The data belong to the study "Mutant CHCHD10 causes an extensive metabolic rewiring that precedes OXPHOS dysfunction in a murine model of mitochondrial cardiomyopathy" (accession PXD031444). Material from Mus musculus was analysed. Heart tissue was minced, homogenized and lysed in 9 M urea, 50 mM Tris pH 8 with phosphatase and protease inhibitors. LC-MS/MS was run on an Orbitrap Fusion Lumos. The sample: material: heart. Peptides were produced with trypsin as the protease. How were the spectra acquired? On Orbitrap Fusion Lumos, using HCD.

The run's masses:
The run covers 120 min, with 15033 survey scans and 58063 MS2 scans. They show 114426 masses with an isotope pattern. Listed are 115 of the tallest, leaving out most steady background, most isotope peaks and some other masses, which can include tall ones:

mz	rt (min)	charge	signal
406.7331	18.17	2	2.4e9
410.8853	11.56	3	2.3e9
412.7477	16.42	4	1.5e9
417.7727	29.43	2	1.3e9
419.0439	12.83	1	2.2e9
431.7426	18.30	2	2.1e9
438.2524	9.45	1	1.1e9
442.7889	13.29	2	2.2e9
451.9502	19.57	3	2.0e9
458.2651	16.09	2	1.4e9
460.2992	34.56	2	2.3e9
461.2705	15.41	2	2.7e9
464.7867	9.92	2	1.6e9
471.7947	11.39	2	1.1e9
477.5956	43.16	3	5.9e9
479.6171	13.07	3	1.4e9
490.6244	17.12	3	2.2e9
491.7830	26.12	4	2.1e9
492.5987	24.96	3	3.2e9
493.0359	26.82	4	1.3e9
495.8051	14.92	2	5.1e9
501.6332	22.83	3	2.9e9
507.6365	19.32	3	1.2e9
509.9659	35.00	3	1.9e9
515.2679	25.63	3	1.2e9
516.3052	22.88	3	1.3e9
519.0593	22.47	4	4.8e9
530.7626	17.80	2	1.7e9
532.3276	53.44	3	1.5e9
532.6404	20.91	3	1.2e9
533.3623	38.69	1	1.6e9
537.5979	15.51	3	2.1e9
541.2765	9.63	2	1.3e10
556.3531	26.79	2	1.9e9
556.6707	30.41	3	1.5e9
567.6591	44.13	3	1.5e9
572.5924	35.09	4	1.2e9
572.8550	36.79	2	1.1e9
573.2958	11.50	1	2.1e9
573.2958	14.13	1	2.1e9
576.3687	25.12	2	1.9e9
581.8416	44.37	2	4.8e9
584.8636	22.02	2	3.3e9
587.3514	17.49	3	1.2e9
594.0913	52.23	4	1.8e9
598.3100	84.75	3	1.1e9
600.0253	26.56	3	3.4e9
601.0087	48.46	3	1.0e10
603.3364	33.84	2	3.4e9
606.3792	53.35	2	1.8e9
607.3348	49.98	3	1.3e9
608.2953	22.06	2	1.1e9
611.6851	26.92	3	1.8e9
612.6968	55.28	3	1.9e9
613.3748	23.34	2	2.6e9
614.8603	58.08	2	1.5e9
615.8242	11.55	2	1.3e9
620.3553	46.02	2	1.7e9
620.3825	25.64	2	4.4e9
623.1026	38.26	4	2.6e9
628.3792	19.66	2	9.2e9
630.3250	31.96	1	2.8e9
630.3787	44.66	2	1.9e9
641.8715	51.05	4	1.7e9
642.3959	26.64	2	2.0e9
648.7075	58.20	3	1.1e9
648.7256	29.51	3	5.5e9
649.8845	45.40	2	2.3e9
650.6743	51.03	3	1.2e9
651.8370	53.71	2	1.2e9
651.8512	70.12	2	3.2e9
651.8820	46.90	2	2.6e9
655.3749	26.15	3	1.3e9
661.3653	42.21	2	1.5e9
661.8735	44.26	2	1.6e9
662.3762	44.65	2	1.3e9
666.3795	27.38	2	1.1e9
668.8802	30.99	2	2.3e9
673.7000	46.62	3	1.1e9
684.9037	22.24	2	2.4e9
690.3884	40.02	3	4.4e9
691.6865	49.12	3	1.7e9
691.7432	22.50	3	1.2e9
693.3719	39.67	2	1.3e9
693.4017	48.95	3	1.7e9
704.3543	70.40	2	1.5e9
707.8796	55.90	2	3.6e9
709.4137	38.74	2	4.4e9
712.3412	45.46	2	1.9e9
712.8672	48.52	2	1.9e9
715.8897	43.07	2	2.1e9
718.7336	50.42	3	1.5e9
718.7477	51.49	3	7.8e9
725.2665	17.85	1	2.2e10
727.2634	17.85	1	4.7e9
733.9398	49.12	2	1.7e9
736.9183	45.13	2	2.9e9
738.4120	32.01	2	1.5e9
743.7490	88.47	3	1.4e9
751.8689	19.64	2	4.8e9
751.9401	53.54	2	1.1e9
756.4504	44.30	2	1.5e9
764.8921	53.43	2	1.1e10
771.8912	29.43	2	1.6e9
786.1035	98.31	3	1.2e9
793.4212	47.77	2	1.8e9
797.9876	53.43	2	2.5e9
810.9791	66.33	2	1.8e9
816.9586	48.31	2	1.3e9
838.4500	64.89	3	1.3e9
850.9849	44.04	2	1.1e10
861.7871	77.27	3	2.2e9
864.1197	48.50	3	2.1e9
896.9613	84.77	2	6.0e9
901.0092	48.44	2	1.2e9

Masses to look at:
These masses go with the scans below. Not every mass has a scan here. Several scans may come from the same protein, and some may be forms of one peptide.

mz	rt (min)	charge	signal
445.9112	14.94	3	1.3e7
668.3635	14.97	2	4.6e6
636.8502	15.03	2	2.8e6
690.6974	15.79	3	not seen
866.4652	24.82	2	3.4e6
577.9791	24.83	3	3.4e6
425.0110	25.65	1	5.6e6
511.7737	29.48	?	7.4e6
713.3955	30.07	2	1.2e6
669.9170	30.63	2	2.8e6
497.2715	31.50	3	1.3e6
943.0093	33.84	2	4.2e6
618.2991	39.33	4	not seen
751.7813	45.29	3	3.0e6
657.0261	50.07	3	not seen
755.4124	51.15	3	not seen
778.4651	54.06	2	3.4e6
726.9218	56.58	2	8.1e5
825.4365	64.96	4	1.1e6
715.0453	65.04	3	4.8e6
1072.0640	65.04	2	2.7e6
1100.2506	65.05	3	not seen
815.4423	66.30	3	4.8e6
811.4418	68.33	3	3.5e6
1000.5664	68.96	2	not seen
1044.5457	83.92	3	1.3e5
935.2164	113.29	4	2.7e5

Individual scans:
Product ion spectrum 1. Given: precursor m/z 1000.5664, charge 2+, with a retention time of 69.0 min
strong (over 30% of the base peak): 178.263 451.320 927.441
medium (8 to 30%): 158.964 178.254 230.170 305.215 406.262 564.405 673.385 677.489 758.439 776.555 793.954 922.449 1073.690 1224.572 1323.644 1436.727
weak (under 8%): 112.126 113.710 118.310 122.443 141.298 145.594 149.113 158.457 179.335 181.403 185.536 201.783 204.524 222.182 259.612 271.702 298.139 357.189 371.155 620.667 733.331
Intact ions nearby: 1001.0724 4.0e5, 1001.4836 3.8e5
Peak assignments:
451.320 → y1 +K[TMTpro]
564.405 → y2 +I
677.489 → y3 +L
776.555 → y4 +V
1073.690 → y7 +PAE
406.262 → b1 +[TMTpro]-T
927.441 → b6
1224.572 → b9 +PAE
1323.644 → b10 +V
1436.727 → b11 +L
298.139 → internal-PAE
371.155 → internal-SDPA
305.215 → cleaved tag
Match: [TMTpro]-TMSTSDPAEVLIK[TMTpro] - almost certain, 99%
Source protein: Protein LYRIC (Mtdh, Q80WJ7)

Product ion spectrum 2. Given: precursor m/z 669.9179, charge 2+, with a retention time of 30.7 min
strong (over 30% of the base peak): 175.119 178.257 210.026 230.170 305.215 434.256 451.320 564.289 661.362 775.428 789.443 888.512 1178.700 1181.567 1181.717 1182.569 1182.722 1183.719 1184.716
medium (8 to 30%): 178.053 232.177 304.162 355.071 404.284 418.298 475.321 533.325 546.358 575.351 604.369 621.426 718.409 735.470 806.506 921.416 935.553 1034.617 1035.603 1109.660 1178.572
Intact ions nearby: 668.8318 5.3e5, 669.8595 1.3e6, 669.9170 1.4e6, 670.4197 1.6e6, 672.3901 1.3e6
Peak assignments:
451.320 → y1 +K[TMTpro]
621.426 → y3 +AV
735.470 → y4 +N
806.506 → y5 +A
434.256 → b1 +[TMTpro]-E
533.325 → b2 +V
604.369 → b3 +A
718.409 → b4 +N
789.443 → b5 +A
888.512 → b6 +V
305.215 → cleaved tag
Match: [TMTpro]-EVANAVK[TMTpro] - highly likely, 90%
Source protein: Nitric oxide synthase 3 (Nos3, P70313)

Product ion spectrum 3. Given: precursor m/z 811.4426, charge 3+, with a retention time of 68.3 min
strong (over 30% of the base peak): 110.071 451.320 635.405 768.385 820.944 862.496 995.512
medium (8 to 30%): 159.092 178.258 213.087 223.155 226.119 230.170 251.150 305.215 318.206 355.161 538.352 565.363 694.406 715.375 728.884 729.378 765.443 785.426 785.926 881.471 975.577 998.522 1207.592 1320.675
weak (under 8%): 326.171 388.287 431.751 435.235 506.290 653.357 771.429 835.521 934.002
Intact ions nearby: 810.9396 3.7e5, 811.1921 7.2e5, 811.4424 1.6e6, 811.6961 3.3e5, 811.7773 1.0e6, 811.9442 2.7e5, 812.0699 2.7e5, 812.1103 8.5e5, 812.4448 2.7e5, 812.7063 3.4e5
Peak assignments:
451.320 → y1 +K[TMTpro]
565.363 → y2 +N
694.406 → y3 +E
765.443 → y4 +A
862.496 → y5 +P
431.751 → y5++
975.577 → y6 +L
506.290 → b2 +[TMTpro]-SN
653.357 → b3 +F
768.385 → b4 +D
881.471 → b5 +L
995.512 → b6 +N
1207.592 → b8 +PD
1320.675 → b9 +L
729.378 → b10++ +H
213.087 → internal-PD
223.155 → internal-LH-CO
251.150 → internal-LH
326.171 → internal-PDL
110.071 → immonium H
305.215 → cleaved tag
Match: [TMTpro]-SNFDLNPDLHLPAENK[TMTpro] - almost certain, 99%
Source protein: Nardilysin (Nrdc, Q8BHG1)

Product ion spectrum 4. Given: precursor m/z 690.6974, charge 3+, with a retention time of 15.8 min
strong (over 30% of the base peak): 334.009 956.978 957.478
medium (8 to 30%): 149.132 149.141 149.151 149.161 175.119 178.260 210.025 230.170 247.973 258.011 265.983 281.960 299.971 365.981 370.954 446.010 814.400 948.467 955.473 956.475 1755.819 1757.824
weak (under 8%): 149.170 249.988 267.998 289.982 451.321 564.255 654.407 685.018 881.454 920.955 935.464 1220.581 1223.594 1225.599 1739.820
Peak assignments:
175.119 → y1 +R
564.255 → y4 +C[Carbamidomethyl]TQ
814.400 → y6 +HL
948.467 → b10++
685.018 → p-NH3+++
Match: [TMTpro]-C[Carbamidomethyl]TK[TMTpro]EEHLC[Carbamidomethyl]TQR - highly likely, 90%
Source protein: Tropomyosin 3, related sequence 7 (Tpm3-rs7, D3Z2H9)

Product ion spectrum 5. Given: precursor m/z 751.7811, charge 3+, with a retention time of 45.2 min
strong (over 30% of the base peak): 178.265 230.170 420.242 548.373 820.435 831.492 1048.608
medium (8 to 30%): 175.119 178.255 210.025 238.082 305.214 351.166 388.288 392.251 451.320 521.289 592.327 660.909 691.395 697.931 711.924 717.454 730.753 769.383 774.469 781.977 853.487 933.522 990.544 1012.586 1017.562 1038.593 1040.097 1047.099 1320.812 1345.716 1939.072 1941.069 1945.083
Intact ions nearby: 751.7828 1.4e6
Peak assignments:
451.320 → y1 +K[TMTpro]
548.373 → y2 +P
774.469 → y4 +PE
831.492 → y5 +G
1320.812 → y7 +GK[TMTpro]
660.909 → y7++
717.454 → y8++ +L
781.977 → y9++ +E
420.242 → b1 +[TMTpro]-D
521.289 → b2 +T
592.327 → b3 +A
691.395 → b4 +V
820.435 → b5 +E
933.522 → b6 +L
990.544 → b7 +G
711.924 → b8++ +K[TMTpro]
853.487 → b11++ +GPE
392.251 → a1
305.214 → cleaved tag
Match: [TMTpro]-DTAVELGK[TMTpro]GPEPK[TMTpro] - almost certain, 99%
Source protein: Microtubule-associated protein 1A (Map1a, Q9QYR6)

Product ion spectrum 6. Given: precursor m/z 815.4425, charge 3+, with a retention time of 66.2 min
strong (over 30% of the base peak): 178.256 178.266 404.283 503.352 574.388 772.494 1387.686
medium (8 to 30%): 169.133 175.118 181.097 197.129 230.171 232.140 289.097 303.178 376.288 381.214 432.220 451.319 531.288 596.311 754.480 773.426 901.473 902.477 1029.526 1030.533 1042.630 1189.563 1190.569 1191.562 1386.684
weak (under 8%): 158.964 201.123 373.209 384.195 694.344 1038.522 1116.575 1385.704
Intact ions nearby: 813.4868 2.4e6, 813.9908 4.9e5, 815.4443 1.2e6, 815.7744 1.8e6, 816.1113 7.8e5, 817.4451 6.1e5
Peak assignments:
175.118 → y1 +R
232.140 → y2 +G
303.178 → y3 +A
432.220 → y4 +E
531.288 → y5 +V
901.473 → y8 +EQL
1029.526 → y9 +Q
1189.563 → y10 +C[Carbamidomethyl]
404.283 → b1 +[TMTpro]-V
503.352 → b2 +V
574.388 → b3 +A
772.494 → b5 +PT
754.480 → b5-H2O
376.288 → a1
169.133 → internal-PV-CO
197.129 → internal-PV
201.123 → internal-IS
289.097 → internal-C[Carbamidomethyl]Q
Match: [TMTpro]-VVAPTISSPVC[Carbamidomethyl]QEQLVEAGR - almost certain, 99%
Source protein: Talin-1 (Tln1, P26039)

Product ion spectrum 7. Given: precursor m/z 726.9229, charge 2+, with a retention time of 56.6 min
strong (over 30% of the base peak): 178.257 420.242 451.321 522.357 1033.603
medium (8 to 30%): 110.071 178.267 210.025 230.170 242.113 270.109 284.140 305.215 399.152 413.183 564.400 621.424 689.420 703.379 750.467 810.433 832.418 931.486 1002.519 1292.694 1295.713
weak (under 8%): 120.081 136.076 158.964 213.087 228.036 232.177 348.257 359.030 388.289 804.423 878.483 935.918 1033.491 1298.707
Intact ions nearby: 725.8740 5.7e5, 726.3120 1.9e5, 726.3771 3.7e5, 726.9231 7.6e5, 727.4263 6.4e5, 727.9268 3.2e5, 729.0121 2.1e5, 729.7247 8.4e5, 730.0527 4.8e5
Peak assignments:
451.321 → y1 +K[TMTpro]
522.357 → y2 +A
621.424 → y3 +V
750.467 → y4 +E
1033.603 → y6 +PW
420.242 → b1 +[TMTpro]-D
703.379 → b3 +PW
832.418 → b4 +E
931.486 → b5 +V
1002.519 → b6 +A
804.423 → a4
284.140 → internal-PW
413.183 → internal-PWE
305.215 → cleaved tag
Match: [TMTpro]-DPWEVAK[TMTpro] - almost certain, 99%
Source protein: Uncharacterized protein CXorf38 homolog (Q8C5K5)

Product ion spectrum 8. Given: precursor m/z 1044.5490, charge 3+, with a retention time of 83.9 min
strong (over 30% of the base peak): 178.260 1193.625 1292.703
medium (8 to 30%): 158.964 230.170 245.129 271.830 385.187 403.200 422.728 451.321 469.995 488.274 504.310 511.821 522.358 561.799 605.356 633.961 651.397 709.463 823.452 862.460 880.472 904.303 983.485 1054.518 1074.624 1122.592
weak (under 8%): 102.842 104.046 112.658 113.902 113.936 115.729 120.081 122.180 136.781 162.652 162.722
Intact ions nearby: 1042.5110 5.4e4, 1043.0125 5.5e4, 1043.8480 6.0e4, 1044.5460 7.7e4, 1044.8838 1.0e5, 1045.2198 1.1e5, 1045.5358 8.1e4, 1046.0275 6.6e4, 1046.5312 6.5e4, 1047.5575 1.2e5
Peak assignments:
451.321 → y1 +K[TMTpro]
522.358 → y2 +A
651.397 → y3 +E
823.452 → y5 +GD
983.485 → y6 +C[Carbamidomethyl]
1054.518 → y7 +A
504.310 → b2 +[TMTpro]-QA
605.356 → b3 +T
880.472 → b6 +TSS
1122.592 → b8 +LE
1193.625 → b9 +A
1292.703 → b10 +V
862.460 → b6-H2O
245.129 → internal-PF
403.200 → internal-PFAS
120.081 → immonium F
Match: [TMTpro]-QATTSSLEAVPFASVANVAC[Carbamidomethyl]GDEAK[TMTpro] - almost certain, 99%
Source protein: Complement component C1q receptor (Cd93, O89103)

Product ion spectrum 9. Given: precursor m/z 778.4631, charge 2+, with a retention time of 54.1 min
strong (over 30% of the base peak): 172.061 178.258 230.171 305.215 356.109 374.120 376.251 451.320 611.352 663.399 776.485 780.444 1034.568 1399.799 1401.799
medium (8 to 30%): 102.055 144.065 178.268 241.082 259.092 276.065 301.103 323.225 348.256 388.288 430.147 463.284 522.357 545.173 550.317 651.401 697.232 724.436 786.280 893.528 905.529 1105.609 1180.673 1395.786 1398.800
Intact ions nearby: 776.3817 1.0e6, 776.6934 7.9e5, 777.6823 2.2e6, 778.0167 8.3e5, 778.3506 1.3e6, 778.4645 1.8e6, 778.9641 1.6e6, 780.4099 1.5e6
Peak assignments:
451.320 → y1 +K[TMTpro]
522.357 → y2 +A
651.401 → y3 +E
780.444 → y4 +E
893.528 → y5 +I
1180.673 → y8 +SSL
376.251 → b1 +[TMTpro]-A
463.284 → b2 +S
550.317 → b3 +S
663.399 → b4 +L
776.485 → b5 +I
905.529 → b6 +E
1034.568 → b7 +E
1105.609 → b8 +A
348.256 → a1
102.055 → immonium E
305.215 → cleaved tag
Match: [TMTpro]-ASSLIEEAK[TMTpro] - almost certain, 99%
Source protein: Talin-1 (Tln1, P26039)

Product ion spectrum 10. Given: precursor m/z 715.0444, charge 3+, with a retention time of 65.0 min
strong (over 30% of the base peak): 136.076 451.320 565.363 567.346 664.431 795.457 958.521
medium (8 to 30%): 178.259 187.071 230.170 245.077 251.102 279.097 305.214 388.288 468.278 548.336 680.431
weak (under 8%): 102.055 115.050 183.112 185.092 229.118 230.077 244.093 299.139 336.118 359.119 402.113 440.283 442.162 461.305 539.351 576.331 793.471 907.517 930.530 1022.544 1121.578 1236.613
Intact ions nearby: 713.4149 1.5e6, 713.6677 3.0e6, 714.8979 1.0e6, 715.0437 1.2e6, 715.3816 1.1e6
Peak assignments:
451.320 → y1 +K[TMTpro]
565.363 → y2 +N
664.431 → y3 +V
793.471 → y4 +E
907.517 → y6 +GG
1022.544 → y7 +D
468.278 → b1 +[TMTpro]-Y
567.346 → b2 +V
680.431 → b3 +I
795.457 → b4 +D
958.521 → b5 +Y
1121.578 → b6 +Y
1236.613 → b7 +D
548.336 → y2-NH3
440.283 → a1
539.351 → a2
930.530 → a5
115.050 → internal-GG
187.071 → internal-GE
229.118 → internal-ID
230.077 → internal-DGG
244.093 → internal-GGE
251.102 → internal-DY-CO
279.097 → internal-DY
336.118 → internal-YDG
359.119 → internal-DGGE
442.162 → internal-DYY
102.055 → immonium E
136.076 → immonium Y
305.214 → cleaved tag
Match: [TMTpro]-YVIDYYDGGEVNK[TMTpro] - almost certain, 99%
Source protein: Holocytochrome c-type synthase (Hccs, P53702)

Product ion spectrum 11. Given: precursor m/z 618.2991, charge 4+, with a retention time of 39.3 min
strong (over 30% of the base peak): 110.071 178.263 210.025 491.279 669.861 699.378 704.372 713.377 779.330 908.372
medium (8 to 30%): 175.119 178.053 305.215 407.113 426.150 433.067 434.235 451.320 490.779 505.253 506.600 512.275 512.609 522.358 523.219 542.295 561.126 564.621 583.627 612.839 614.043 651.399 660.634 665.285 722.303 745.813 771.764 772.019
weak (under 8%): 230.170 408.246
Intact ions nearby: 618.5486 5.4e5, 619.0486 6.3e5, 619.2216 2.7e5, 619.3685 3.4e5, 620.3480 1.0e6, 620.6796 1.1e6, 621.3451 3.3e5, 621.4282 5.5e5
Peak assignments:
175.119 → y1 +R
505.253 → y5
665.285 → y6 +C[Carbamidomethyl]
722.303 → y7 +G
779.330 → y8 +G
908.372 → y9 +E
523.219 → y10++ +H
745.813 → y14++
660.634 → y18+++
491.279 → b2 +[TMTpro]-AD
434.235 → b5++ +GYR
490.779 → b6++ +I
612.839 → b8++ +PF
669.861 → b9++ +N
713.377 → b10++ +S
564.621 → b12+++ +HE
583.627 → b13+++ +G
704.372 → b10-H2O++
614.043 → p-NH3++++
110.071 → immonium H
305.215 → cleaved tag
Match: [TMTpro]-ADGYRIPFNSHEGGC[Carbamidomethyl]GAAMR - almost certain, 99%
Source protein: ADP-ribosylhydrolase ARH1 (Adprh, P54923)

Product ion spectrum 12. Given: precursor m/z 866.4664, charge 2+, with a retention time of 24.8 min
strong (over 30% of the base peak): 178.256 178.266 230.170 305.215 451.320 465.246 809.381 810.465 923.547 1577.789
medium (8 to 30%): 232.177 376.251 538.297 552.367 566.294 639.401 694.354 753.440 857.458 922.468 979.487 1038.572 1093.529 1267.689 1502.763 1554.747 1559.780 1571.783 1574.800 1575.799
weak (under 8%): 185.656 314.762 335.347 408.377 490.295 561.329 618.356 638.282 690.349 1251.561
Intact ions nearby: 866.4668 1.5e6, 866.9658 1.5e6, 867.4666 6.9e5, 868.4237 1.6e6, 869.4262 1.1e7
Peak assignments:
451.320 → y1 +K[TMTpro]
552.367 → y2 +T
639.401 → y3 +S
753.440 → y4 +N
810.465 → y5 +G
923.547 → y6 +L
1038.572 → y7 +D
1267.689 → y9 +TQ
465.246 → b1 +[TMTpro]-C[Carbamidomethyl]
566.294 → b2 +T
694.354 → b3 +Q
809.381 → b4 +D
922.468 → b5 +L
979.487 → b6 +G
1093.529 → b7 +N
538.297 → a2
857.458 → p-H2O++
305.215 → cleaved tag
Match: [TMTpro]-C[Carbamidomethyl]TQDLGNSTK[TMTpro] - almost certain, 99%
Source protein: Talin-1 (Tln1, P26039)

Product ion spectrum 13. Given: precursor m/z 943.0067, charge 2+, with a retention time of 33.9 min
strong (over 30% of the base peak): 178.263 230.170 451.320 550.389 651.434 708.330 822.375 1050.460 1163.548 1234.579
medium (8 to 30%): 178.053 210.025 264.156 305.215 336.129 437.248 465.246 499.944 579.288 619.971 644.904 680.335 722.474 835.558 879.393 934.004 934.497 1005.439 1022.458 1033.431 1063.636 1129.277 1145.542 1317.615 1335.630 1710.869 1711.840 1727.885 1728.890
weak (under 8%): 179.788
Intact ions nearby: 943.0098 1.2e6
Peak assignments:
451.320 → y1 +K[TMTpro]
550.389 → y2 +V
651.434 → y3 +T
722.474 → y4 +A
835.558 → y5 +L
1063.636 → y8 +GGN
465.246 → b1 +[TMTpro]-C[Carbamidomethyl]
579.288 → b2 +N
708.330 → b3 +E
822.375 → b4 +N
879.393 → b5 +G
1050.460 → b7 +GN
1163.548 → b8 +L
1234.579 → b9 +A
1335.630 → b10 +T
1033.431 → b7-NH3
1145.542 → b8-H2O
1317.615 → b10-H2O
437.248 → a1
680.335 → a3
1022.458 → a7
934.004 → p-H2O++
934.497 → p-NH3++
305.215 → cleaved tag
Match: [TMTpro]-C[Carbamidomethyl]NENGGNLATVK[TMTpro] - almost certain, 99%
Source protein: Complement component C1q receptor (Cd93, O89103)

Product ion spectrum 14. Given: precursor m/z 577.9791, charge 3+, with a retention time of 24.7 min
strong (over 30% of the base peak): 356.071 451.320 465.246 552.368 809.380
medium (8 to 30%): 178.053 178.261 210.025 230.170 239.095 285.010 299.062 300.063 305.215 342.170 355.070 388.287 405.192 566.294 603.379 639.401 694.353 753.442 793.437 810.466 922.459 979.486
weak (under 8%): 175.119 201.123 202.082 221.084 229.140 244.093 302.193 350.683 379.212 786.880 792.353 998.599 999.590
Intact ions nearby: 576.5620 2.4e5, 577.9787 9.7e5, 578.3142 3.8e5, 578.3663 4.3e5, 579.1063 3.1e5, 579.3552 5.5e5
The same neutral mass as scan 12, at another charge and at about the same time. The peaks in common include that scan's b4, b5, b6, y1, y2, y3, y4 and y5.
Peak assignments:
451.320 → y1 +K[TMTpro]
552.368 → y2 +T
639.401 → y3 +S
753.442 → y4 +N
810.466 → y5 +G
465.246 → b1 +[TMTpro]-C[Carbamidomethyl]
566.294 → b2 +T
694.353 → b3 +Q
809.380 → b4 +D
922.459 → b5 +L
979.486 → b6 +G
793.437 → y5-NH3
792.353 → b4-NH3
202.082 → internal-NS
244.093 → internal-QD
305.215 → cleaved tag
Match: [TMTpro]-C[Carbamidomethyl]TQDLGNSTK[TMTpro] - almost certain, 99%
Source protein: Talin-1 (Tln1, P26039)

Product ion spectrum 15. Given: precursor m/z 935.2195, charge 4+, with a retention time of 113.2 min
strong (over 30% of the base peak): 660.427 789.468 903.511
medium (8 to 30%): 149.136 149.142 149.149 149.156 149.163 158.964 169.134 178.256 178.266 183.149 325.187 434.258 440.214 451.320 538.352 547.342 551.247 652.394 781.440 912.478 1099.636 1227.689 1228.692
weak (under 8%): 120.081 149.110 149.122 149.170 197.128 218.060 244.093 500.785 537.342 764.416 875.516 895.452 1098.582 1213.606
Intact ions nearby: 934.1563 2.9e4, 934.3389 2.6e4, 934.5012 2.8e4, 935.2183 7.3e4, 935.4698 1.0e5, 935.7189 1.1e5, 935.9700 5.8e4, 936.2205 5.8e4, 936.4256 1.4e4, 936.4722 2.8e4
Peak assignments:
451.320 → y1 +K[TMTpro]
538.352 → y2 +S
652.394 → y3 +N
781.440 → y4 +E
912.478 → y5 +M
1098.582 → y7 +SV
1213.606 → y8 +D
434.258 → b1 +[TMTpro]-E
547.342 → b2 +L
660.427 → b3 +L
789.468 → b4 +E
903.511 → b5 +N
1099.636 → b7 +PV
1227.689 → b8 +Q
764.416 → y4-NH3
895.452 → y5-NH3
875.516 → a5
169.134 → internal-PV-CO
197.128 → internal-PV
218.060 → internal-GC[Carbamidomethyl]
244.093 → internal-EN
325.187 → internal-PVQ
440.214 → internal-ENPV
120.081 → immonium F
1228.692 → b8 iso1
Match: [TMTpro]-ELLENPVQPINDMSYFGC[Carbamidomethyl]LDSVMENSK[TMTpro] - almost certain, 99%
Source protein: Talin-1 (Tln1, P26039)

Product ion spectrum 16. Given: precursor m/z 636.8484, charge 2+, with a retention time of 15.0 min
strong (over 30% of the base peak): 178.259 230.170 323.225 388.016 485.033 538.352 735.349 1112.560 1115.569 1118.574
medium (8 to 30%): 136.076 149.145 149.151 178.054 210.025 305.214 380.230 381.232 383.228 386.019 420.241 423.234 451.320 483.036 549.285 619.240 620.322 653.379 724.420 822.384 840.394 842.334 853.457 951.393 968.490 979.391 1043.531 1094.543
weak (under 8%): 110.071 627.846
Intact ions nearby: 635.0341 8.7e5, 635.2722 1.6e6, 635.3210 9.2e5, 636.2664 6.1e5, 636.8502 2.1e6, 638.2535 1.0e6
Peak assignments: -
Match: unassigned

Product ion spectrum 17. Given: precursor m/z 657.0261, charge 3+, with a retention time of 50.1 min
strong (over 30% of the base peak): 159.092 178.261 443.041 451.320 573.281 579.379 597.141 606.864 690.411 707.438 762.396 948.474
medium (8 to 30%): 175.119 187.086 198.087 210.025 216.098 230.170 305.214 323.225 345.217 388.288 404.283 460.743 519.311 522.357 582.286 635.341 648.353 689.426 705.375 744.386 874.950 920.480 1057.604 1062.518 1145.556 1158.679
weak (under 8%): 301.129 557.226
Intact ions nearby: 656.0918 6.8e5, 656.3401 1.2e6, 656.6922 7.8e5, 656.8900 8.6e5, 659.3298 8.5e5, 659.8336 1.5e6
Peak assignments:
451.320 → y1 +K[TMTpro]
522.357 → y2 +A
579.379 → y3 +G
707.438 → y4 +Q
404.283 → b1 +[TMTpro]-V
519.311 → b2 +D
648.353 → b3 +E
705.375 → b4 +G
762.396 → b5 +G
948.474 → b6 +W
1062.518 → b7 +N
689.426 → y4-H2O
690.411 → y4-NH3
744.386 → b5-H2O
1145.556 → b8-H2O
920.480 → a6
198.087 → internal-NT-H2O
216.098 → internal-NT
301.129 → internal-WN
159.092 → immonium W
305.214 → cleaved tag
Match: [TMTpro]-VDEGGWNTVQGAK[TMTpro] - almost certain, 99%
Source protein: Eukaryotic translation initiation factor 4 gamma 3 (Eif4g3, Q80XI3)

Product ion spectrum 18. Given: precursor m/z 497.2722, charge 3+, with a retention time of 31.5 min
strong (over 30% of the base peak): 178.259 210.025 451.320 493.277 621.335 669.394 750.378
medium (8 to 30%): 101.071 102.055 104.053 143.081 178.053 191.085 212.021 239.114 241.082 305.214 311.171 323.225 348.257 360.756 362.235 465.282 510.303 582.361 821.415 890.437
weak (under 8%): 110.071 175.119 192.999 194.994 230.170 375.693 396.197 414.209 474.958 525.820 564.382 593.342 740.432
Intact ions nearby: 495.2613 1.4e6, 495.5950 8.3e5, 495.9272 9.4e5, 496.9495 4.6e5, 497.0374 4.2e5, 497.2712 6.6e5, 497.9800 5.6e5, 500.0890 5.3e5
Peak assignments:
451.320 → y1 +K[TMTpro]
582.361 → y2 +M
669.394 → y3 +S
740.432 → y4 +A
362.235 → b1 +[TMTpro]-G
493.277 → b2 +M
621.335 → b3 +Q
750.378 → b4 +E
821.415 → b5 +A
890.437 → b6-H2O
465.282 → a2
593.342 → a3
101.071 → immonium Q
102.055 → immonium E
104.053 → immonium M
305.214 → cleaved tag
Match: [TMTpro]-GMQEASMK[TMTpro] - almost certain, 99%
Source protein: Amphiphysin (Amph, Q7TQF7)

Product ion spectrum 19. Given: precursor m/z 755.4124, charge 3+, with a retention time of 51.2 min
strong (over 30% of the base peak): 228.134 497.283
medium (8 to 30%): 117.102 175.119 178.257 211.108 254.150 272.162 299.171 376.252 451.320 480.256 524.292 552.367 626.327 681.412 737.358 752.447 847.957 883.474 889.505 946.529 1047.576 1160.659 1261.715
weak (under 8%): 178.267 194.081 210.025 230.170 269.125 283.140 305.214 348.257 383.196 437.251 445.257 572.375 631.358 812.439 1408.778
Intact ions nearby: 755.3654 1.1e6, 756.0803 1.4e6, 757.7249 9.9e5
Peak assignments:
451.320 → y1 +K[TMTpro]
552.367 → y2 +T
681.412 → y3 +E
752.447 → y4 +A
889.505 → y5 +H
445.257 → y5++
946.529 → y6 +G
1047.576 → y7 +T
524.292 → y7++
1160.659 → y8 +I
1261.715 → y9 +T
631.358 → y9++
1408.778 → y10 +F
812.439 → y12++ +NT
847.957 → y13++ +A
883.474 → y14++ +A
228.134 → b2 +VQ
299.171 → b3 +A
211.108 → b2-NH3
254.150 → internal-ASL-H2O
272.162 → internal-ASL
305.214 → cleaved tag
Match: VQASLAANTFTITGHAETK[TMTpro] - almost certain, 99%
Source protein: Transcription factor BTF3 (Btf3, Q64152)

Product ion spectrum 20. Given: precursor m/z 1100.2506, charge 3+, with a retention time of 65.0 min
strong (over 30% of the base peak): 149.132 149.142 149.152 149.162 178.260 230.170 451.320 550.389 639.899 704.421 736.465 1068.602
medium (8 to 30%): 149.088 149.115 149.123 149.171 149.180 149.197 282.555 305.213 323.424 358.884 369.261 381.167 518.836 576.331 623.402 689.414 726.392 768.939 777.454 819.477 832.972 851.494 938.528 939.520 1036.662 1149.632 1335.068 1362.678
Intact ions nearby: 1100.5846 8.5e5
Peak assignments:
451.320 → y1 +K[TMTpro]
550.389 → y2 +V
736.465 → y3 +W
851.494 → y4 +D
938.528 → y5 +S
1362.678 → y9
369.261 → b1++ +[TMTpro]-K[TMTpro]
1036.662 → b4 +VAE
518.836 → b4++
639.899 → b6++ +LE
704.421 → b7++ +E
768.939 → b8++ +E
832.972 → b9++ +Q
305.213 → cleaved tag
Match: [TMTpro]-K[TMTpro]VAELEEEQSQGSSSYSDWVK[TMTpro] - almost certain, 99%
Source protein: Microtubule-associated protein 1A (Map1a, Q9QYR6)

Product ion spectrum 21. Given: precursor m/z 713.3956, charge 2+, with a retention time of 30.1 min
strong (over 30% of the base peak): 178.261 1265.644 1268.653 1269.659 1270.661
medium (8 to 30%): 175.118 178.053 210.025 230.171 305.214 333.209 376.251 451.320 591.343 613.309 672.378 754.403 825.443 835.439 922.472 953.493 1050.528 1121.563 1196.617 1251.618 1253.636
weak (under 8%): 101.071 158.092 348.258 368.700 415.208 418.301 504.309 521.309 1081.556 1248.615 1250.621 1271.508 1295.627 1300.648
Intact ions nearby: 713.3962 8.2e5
Peak assignments:
175.118 → y1 +R
672.378 → y6
835.439 → y7 +Y
922.472 → y8 +S
1050.528 → y9 +Q
376.251 → b1 +[TMTpro]-A
504.309 → b2 +Q
591.343 → b3 +S
754.403 → b4 +Y
825.443 → b5 +A
953.493 → b6 +Q
1081.556 → b7 +Q
158.092 → y1-NH3
348.258 → a1
101.071 → immonium Q
305.214 → cleaved tag
Match: [TMTpro]-AQSYAQQLGR - almost certain, 99%
Source protein: Nitric oxide synthase 3 (Nos3, P70313)

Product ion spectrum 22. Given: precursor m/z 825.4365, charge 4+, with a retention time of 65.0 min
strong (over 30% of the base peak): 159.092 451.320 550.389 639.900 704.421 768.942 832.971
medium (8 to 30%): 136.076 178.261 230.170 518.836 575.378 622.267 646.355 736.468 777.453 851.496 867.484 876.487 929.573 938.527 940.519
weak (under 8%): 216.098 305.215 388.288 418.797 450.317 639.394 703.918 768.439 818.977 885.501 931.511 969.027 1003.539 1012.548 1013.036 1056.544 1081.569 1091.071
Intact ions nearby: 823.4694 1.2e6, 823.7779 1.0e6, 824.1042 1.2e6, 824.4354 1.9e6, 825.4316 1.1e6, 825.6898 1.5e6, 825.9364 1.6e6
Same neutral mass as scan 20, in a different charge state and at about the same time. Recurring here: scan 20's b7++, b8++, b9++, y1, y2, y3, y4 and y5.
Peak assignments:
451.320 → y1 +K[TMTpro]
550.389 → y2 +V
736.468 → y3 +W
851.496 → y4 +D
938.527 → y5 +S
418.797 → b2++ +[TMTpro]-K[TMTpro]V
518.836 → b4++ +AE
575.378 → b5++ +L
639.900 → b6++ +E
704.421 → b7++ +E
768.942 → b8++ +E
832.971 → b9++ +Q
876.487 → b10++ +S
940.519 → b11++ +Q
969.027 → b12++ +G
1012.548 → b13++ +S
867.484 → b10-H2O++
931.511 → b11-H2O++
1003.539 → b13-H2O++
1091.071 → b15-NH3++
216.098 → internal-QS
136.076 → immonium Y
159.092 → immonium W
305.215 → cleaved tag
Match: [TMTpro]-K[TMTpro]VAELEEEQSQGSSSYSDWVK[TMTpro] - almost certain, 99%
Source protein: Microtubule-associated protein 1A (Map1a, Q9QYR6)

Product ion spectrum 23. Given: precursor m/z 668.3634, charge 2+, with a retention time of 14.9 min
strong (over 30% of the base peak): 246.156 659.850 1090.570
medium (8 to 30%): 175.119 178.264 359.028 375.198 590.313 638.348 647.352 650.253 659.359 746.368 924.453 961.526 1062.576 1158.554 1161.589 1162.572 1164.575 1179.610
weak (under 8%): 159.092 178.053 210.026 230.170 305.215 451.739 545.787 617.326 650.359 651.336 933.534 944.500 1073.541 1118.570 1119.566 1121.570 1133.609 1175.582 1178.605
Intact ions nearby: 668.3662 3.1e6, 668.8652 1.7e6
Peak assignments:
175.119 → y1 +R
246.156 → y2 +A
375.198 → y3 +E
617.326 → y5 +LE
746.368 → y6 +E
451.739 → y7++ +R
961.526 → b5
1090.570 → b6 +E
545.787 → b6++
944.500 → b5-NH3
1073.541 → b6-NH3
933.534 → a5
1062.576 → a6
659.359 → p-H2O++
659.850 → p-NH3++
305.215 → cleaved tag
Match: [TMTpro]-ERELEEAR - almost certain, 99%
Source protein: Talin-1 (Tln1, P26039)

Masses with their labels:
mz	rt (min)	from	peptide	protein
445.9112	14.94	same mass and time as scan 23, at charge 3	[TMTpro]-ERELEEAR	Tln1
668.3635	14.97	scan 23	[TMTpro]-ERELEEAR	Tln1
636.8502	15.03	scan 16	unassigned	-
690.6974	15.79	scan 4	[TMTpro]-C[Carbamidomethyl]TK[TMTpro]EEHLC[Carbamidomethyl]TQR	Tpm3-rs7
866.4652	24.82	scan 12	[TMTpro]-C[Carbamidomethyl]TQDLGNSTK[TMTpro]	Tln1
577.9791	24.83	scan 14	[TMTpro]-C[Carbamidomethyl]TQDLGNSTK[TMTpro]	Tln1
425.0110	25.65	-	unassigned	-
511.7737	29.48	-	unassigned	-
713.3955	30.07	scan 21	[TMTpro]-AQSYAQQLGR	Nos3
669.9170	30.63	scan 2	[TMTpro]-EVANAVK[TMTpro]	Nos3
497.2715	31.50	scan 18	[TMTpro]-GMQEASMK[TMTpro]	Amph
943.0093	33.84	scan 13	[TMTpro]-C[Carbamidomethyl]NENGGNLATVK[TMTpro]	Cd93
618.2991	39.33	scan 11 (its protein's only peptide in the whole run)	[TMTpro]-ADGYRIPFNSHEGGC[Carbamidomethyl]GAAMR	Adprh (rests on one peptide)
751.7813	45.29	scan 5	[TMTpro]-DTAVELGK[TMTpro]GPEPK[TMTpro]	Map1a
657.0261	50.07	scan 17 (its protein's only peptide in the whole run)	[TMTpro]-VDEGGWNTVQGAK[TMTpro]	Eif4g3 (rests on one peptide)
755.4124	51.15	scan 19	VQASLAANTFTITGHAETK[TMTpro]	Btf3
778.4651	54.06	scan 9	[TMTpro]-ASSLIEEAK[TMTpro]	Tln1
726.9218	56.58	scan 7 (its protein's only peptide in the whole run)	[TMTpro]-DPWEVAK[TMTpro]	Uncharacterized protein CXorf38 homolog (Q8C5K5) (rests on one peptide)
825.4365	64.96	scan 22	[TMTpro]-K[TMTpro]VAELEEEQSQGSSSYSDWVK[TMTpro]	Map1a
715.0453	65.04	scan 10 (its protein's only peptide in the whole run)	[TMTpro]-YVIDYYDGGEVNK[TMTpro]	Hccs (rests on one peptide)
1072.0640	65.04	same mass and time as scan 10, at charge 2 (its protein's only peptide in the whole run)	[TMTpro]-YVIDYYDGGEVNK[TMTpro]	Hccs (rests on one peptide)
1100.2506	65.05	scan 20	[TMTpro]-K[TMTpro]VAELEEEQSQGSSSYSDWVK[TMTpro]	Map1a
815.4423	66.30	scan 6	[TMTpro]-VVAPTISSPVC[Carbamidomethyl]QEQLVEAGR	Tln1
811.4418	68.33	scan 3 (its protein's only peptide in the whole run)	[TMTpro]-SNFDLNPDLHLPAENK[TMTpro]	Nrdc (rests on one peptide)
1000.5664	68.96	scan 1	[TMTpro]-TMSTSDPAEVLIK[TMTpro]	Mtdh
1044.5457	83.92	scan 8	[TMTpro]-QATTSSLEAVPFASVANVAC[Carbamidomethyl]GDEAK[TMTpro]	Cd93
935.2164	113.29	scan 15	[TMTpro]-ELLENPVQPINDMSYFGC[Carbamidomethyl]LDSVMENSK[TMTpro]	Tln1

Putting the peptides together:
- Scans 2 and 21: 2 peptides of Nitric oxide synthase 3 (Nos3, P70313). These scans cover residues 497-503 and 530-539 of its 1202 residues.
- Scans 5, 20 and 22: 2 peptides of Microtubule-associated protein 1A (Map1a, Q9QYR6). These scans cover residues 105-125 and 1404-1416 of its 2776 residues.
- Scans 6, 9, 12, 14, 15 and 23: 5 peptides of Talin-1 (Tln1, P26039). These scans cover residues 722-741, 1087-1096, 1162-1170, 1375-1401 and 2512-2519 of its 2541 residues.
- Scans 8 and 13: 2 peptides of Complement component C1q receptor (Cd93, O89103). These scans cover residues 52-63 and 205-229 of its 644 residues.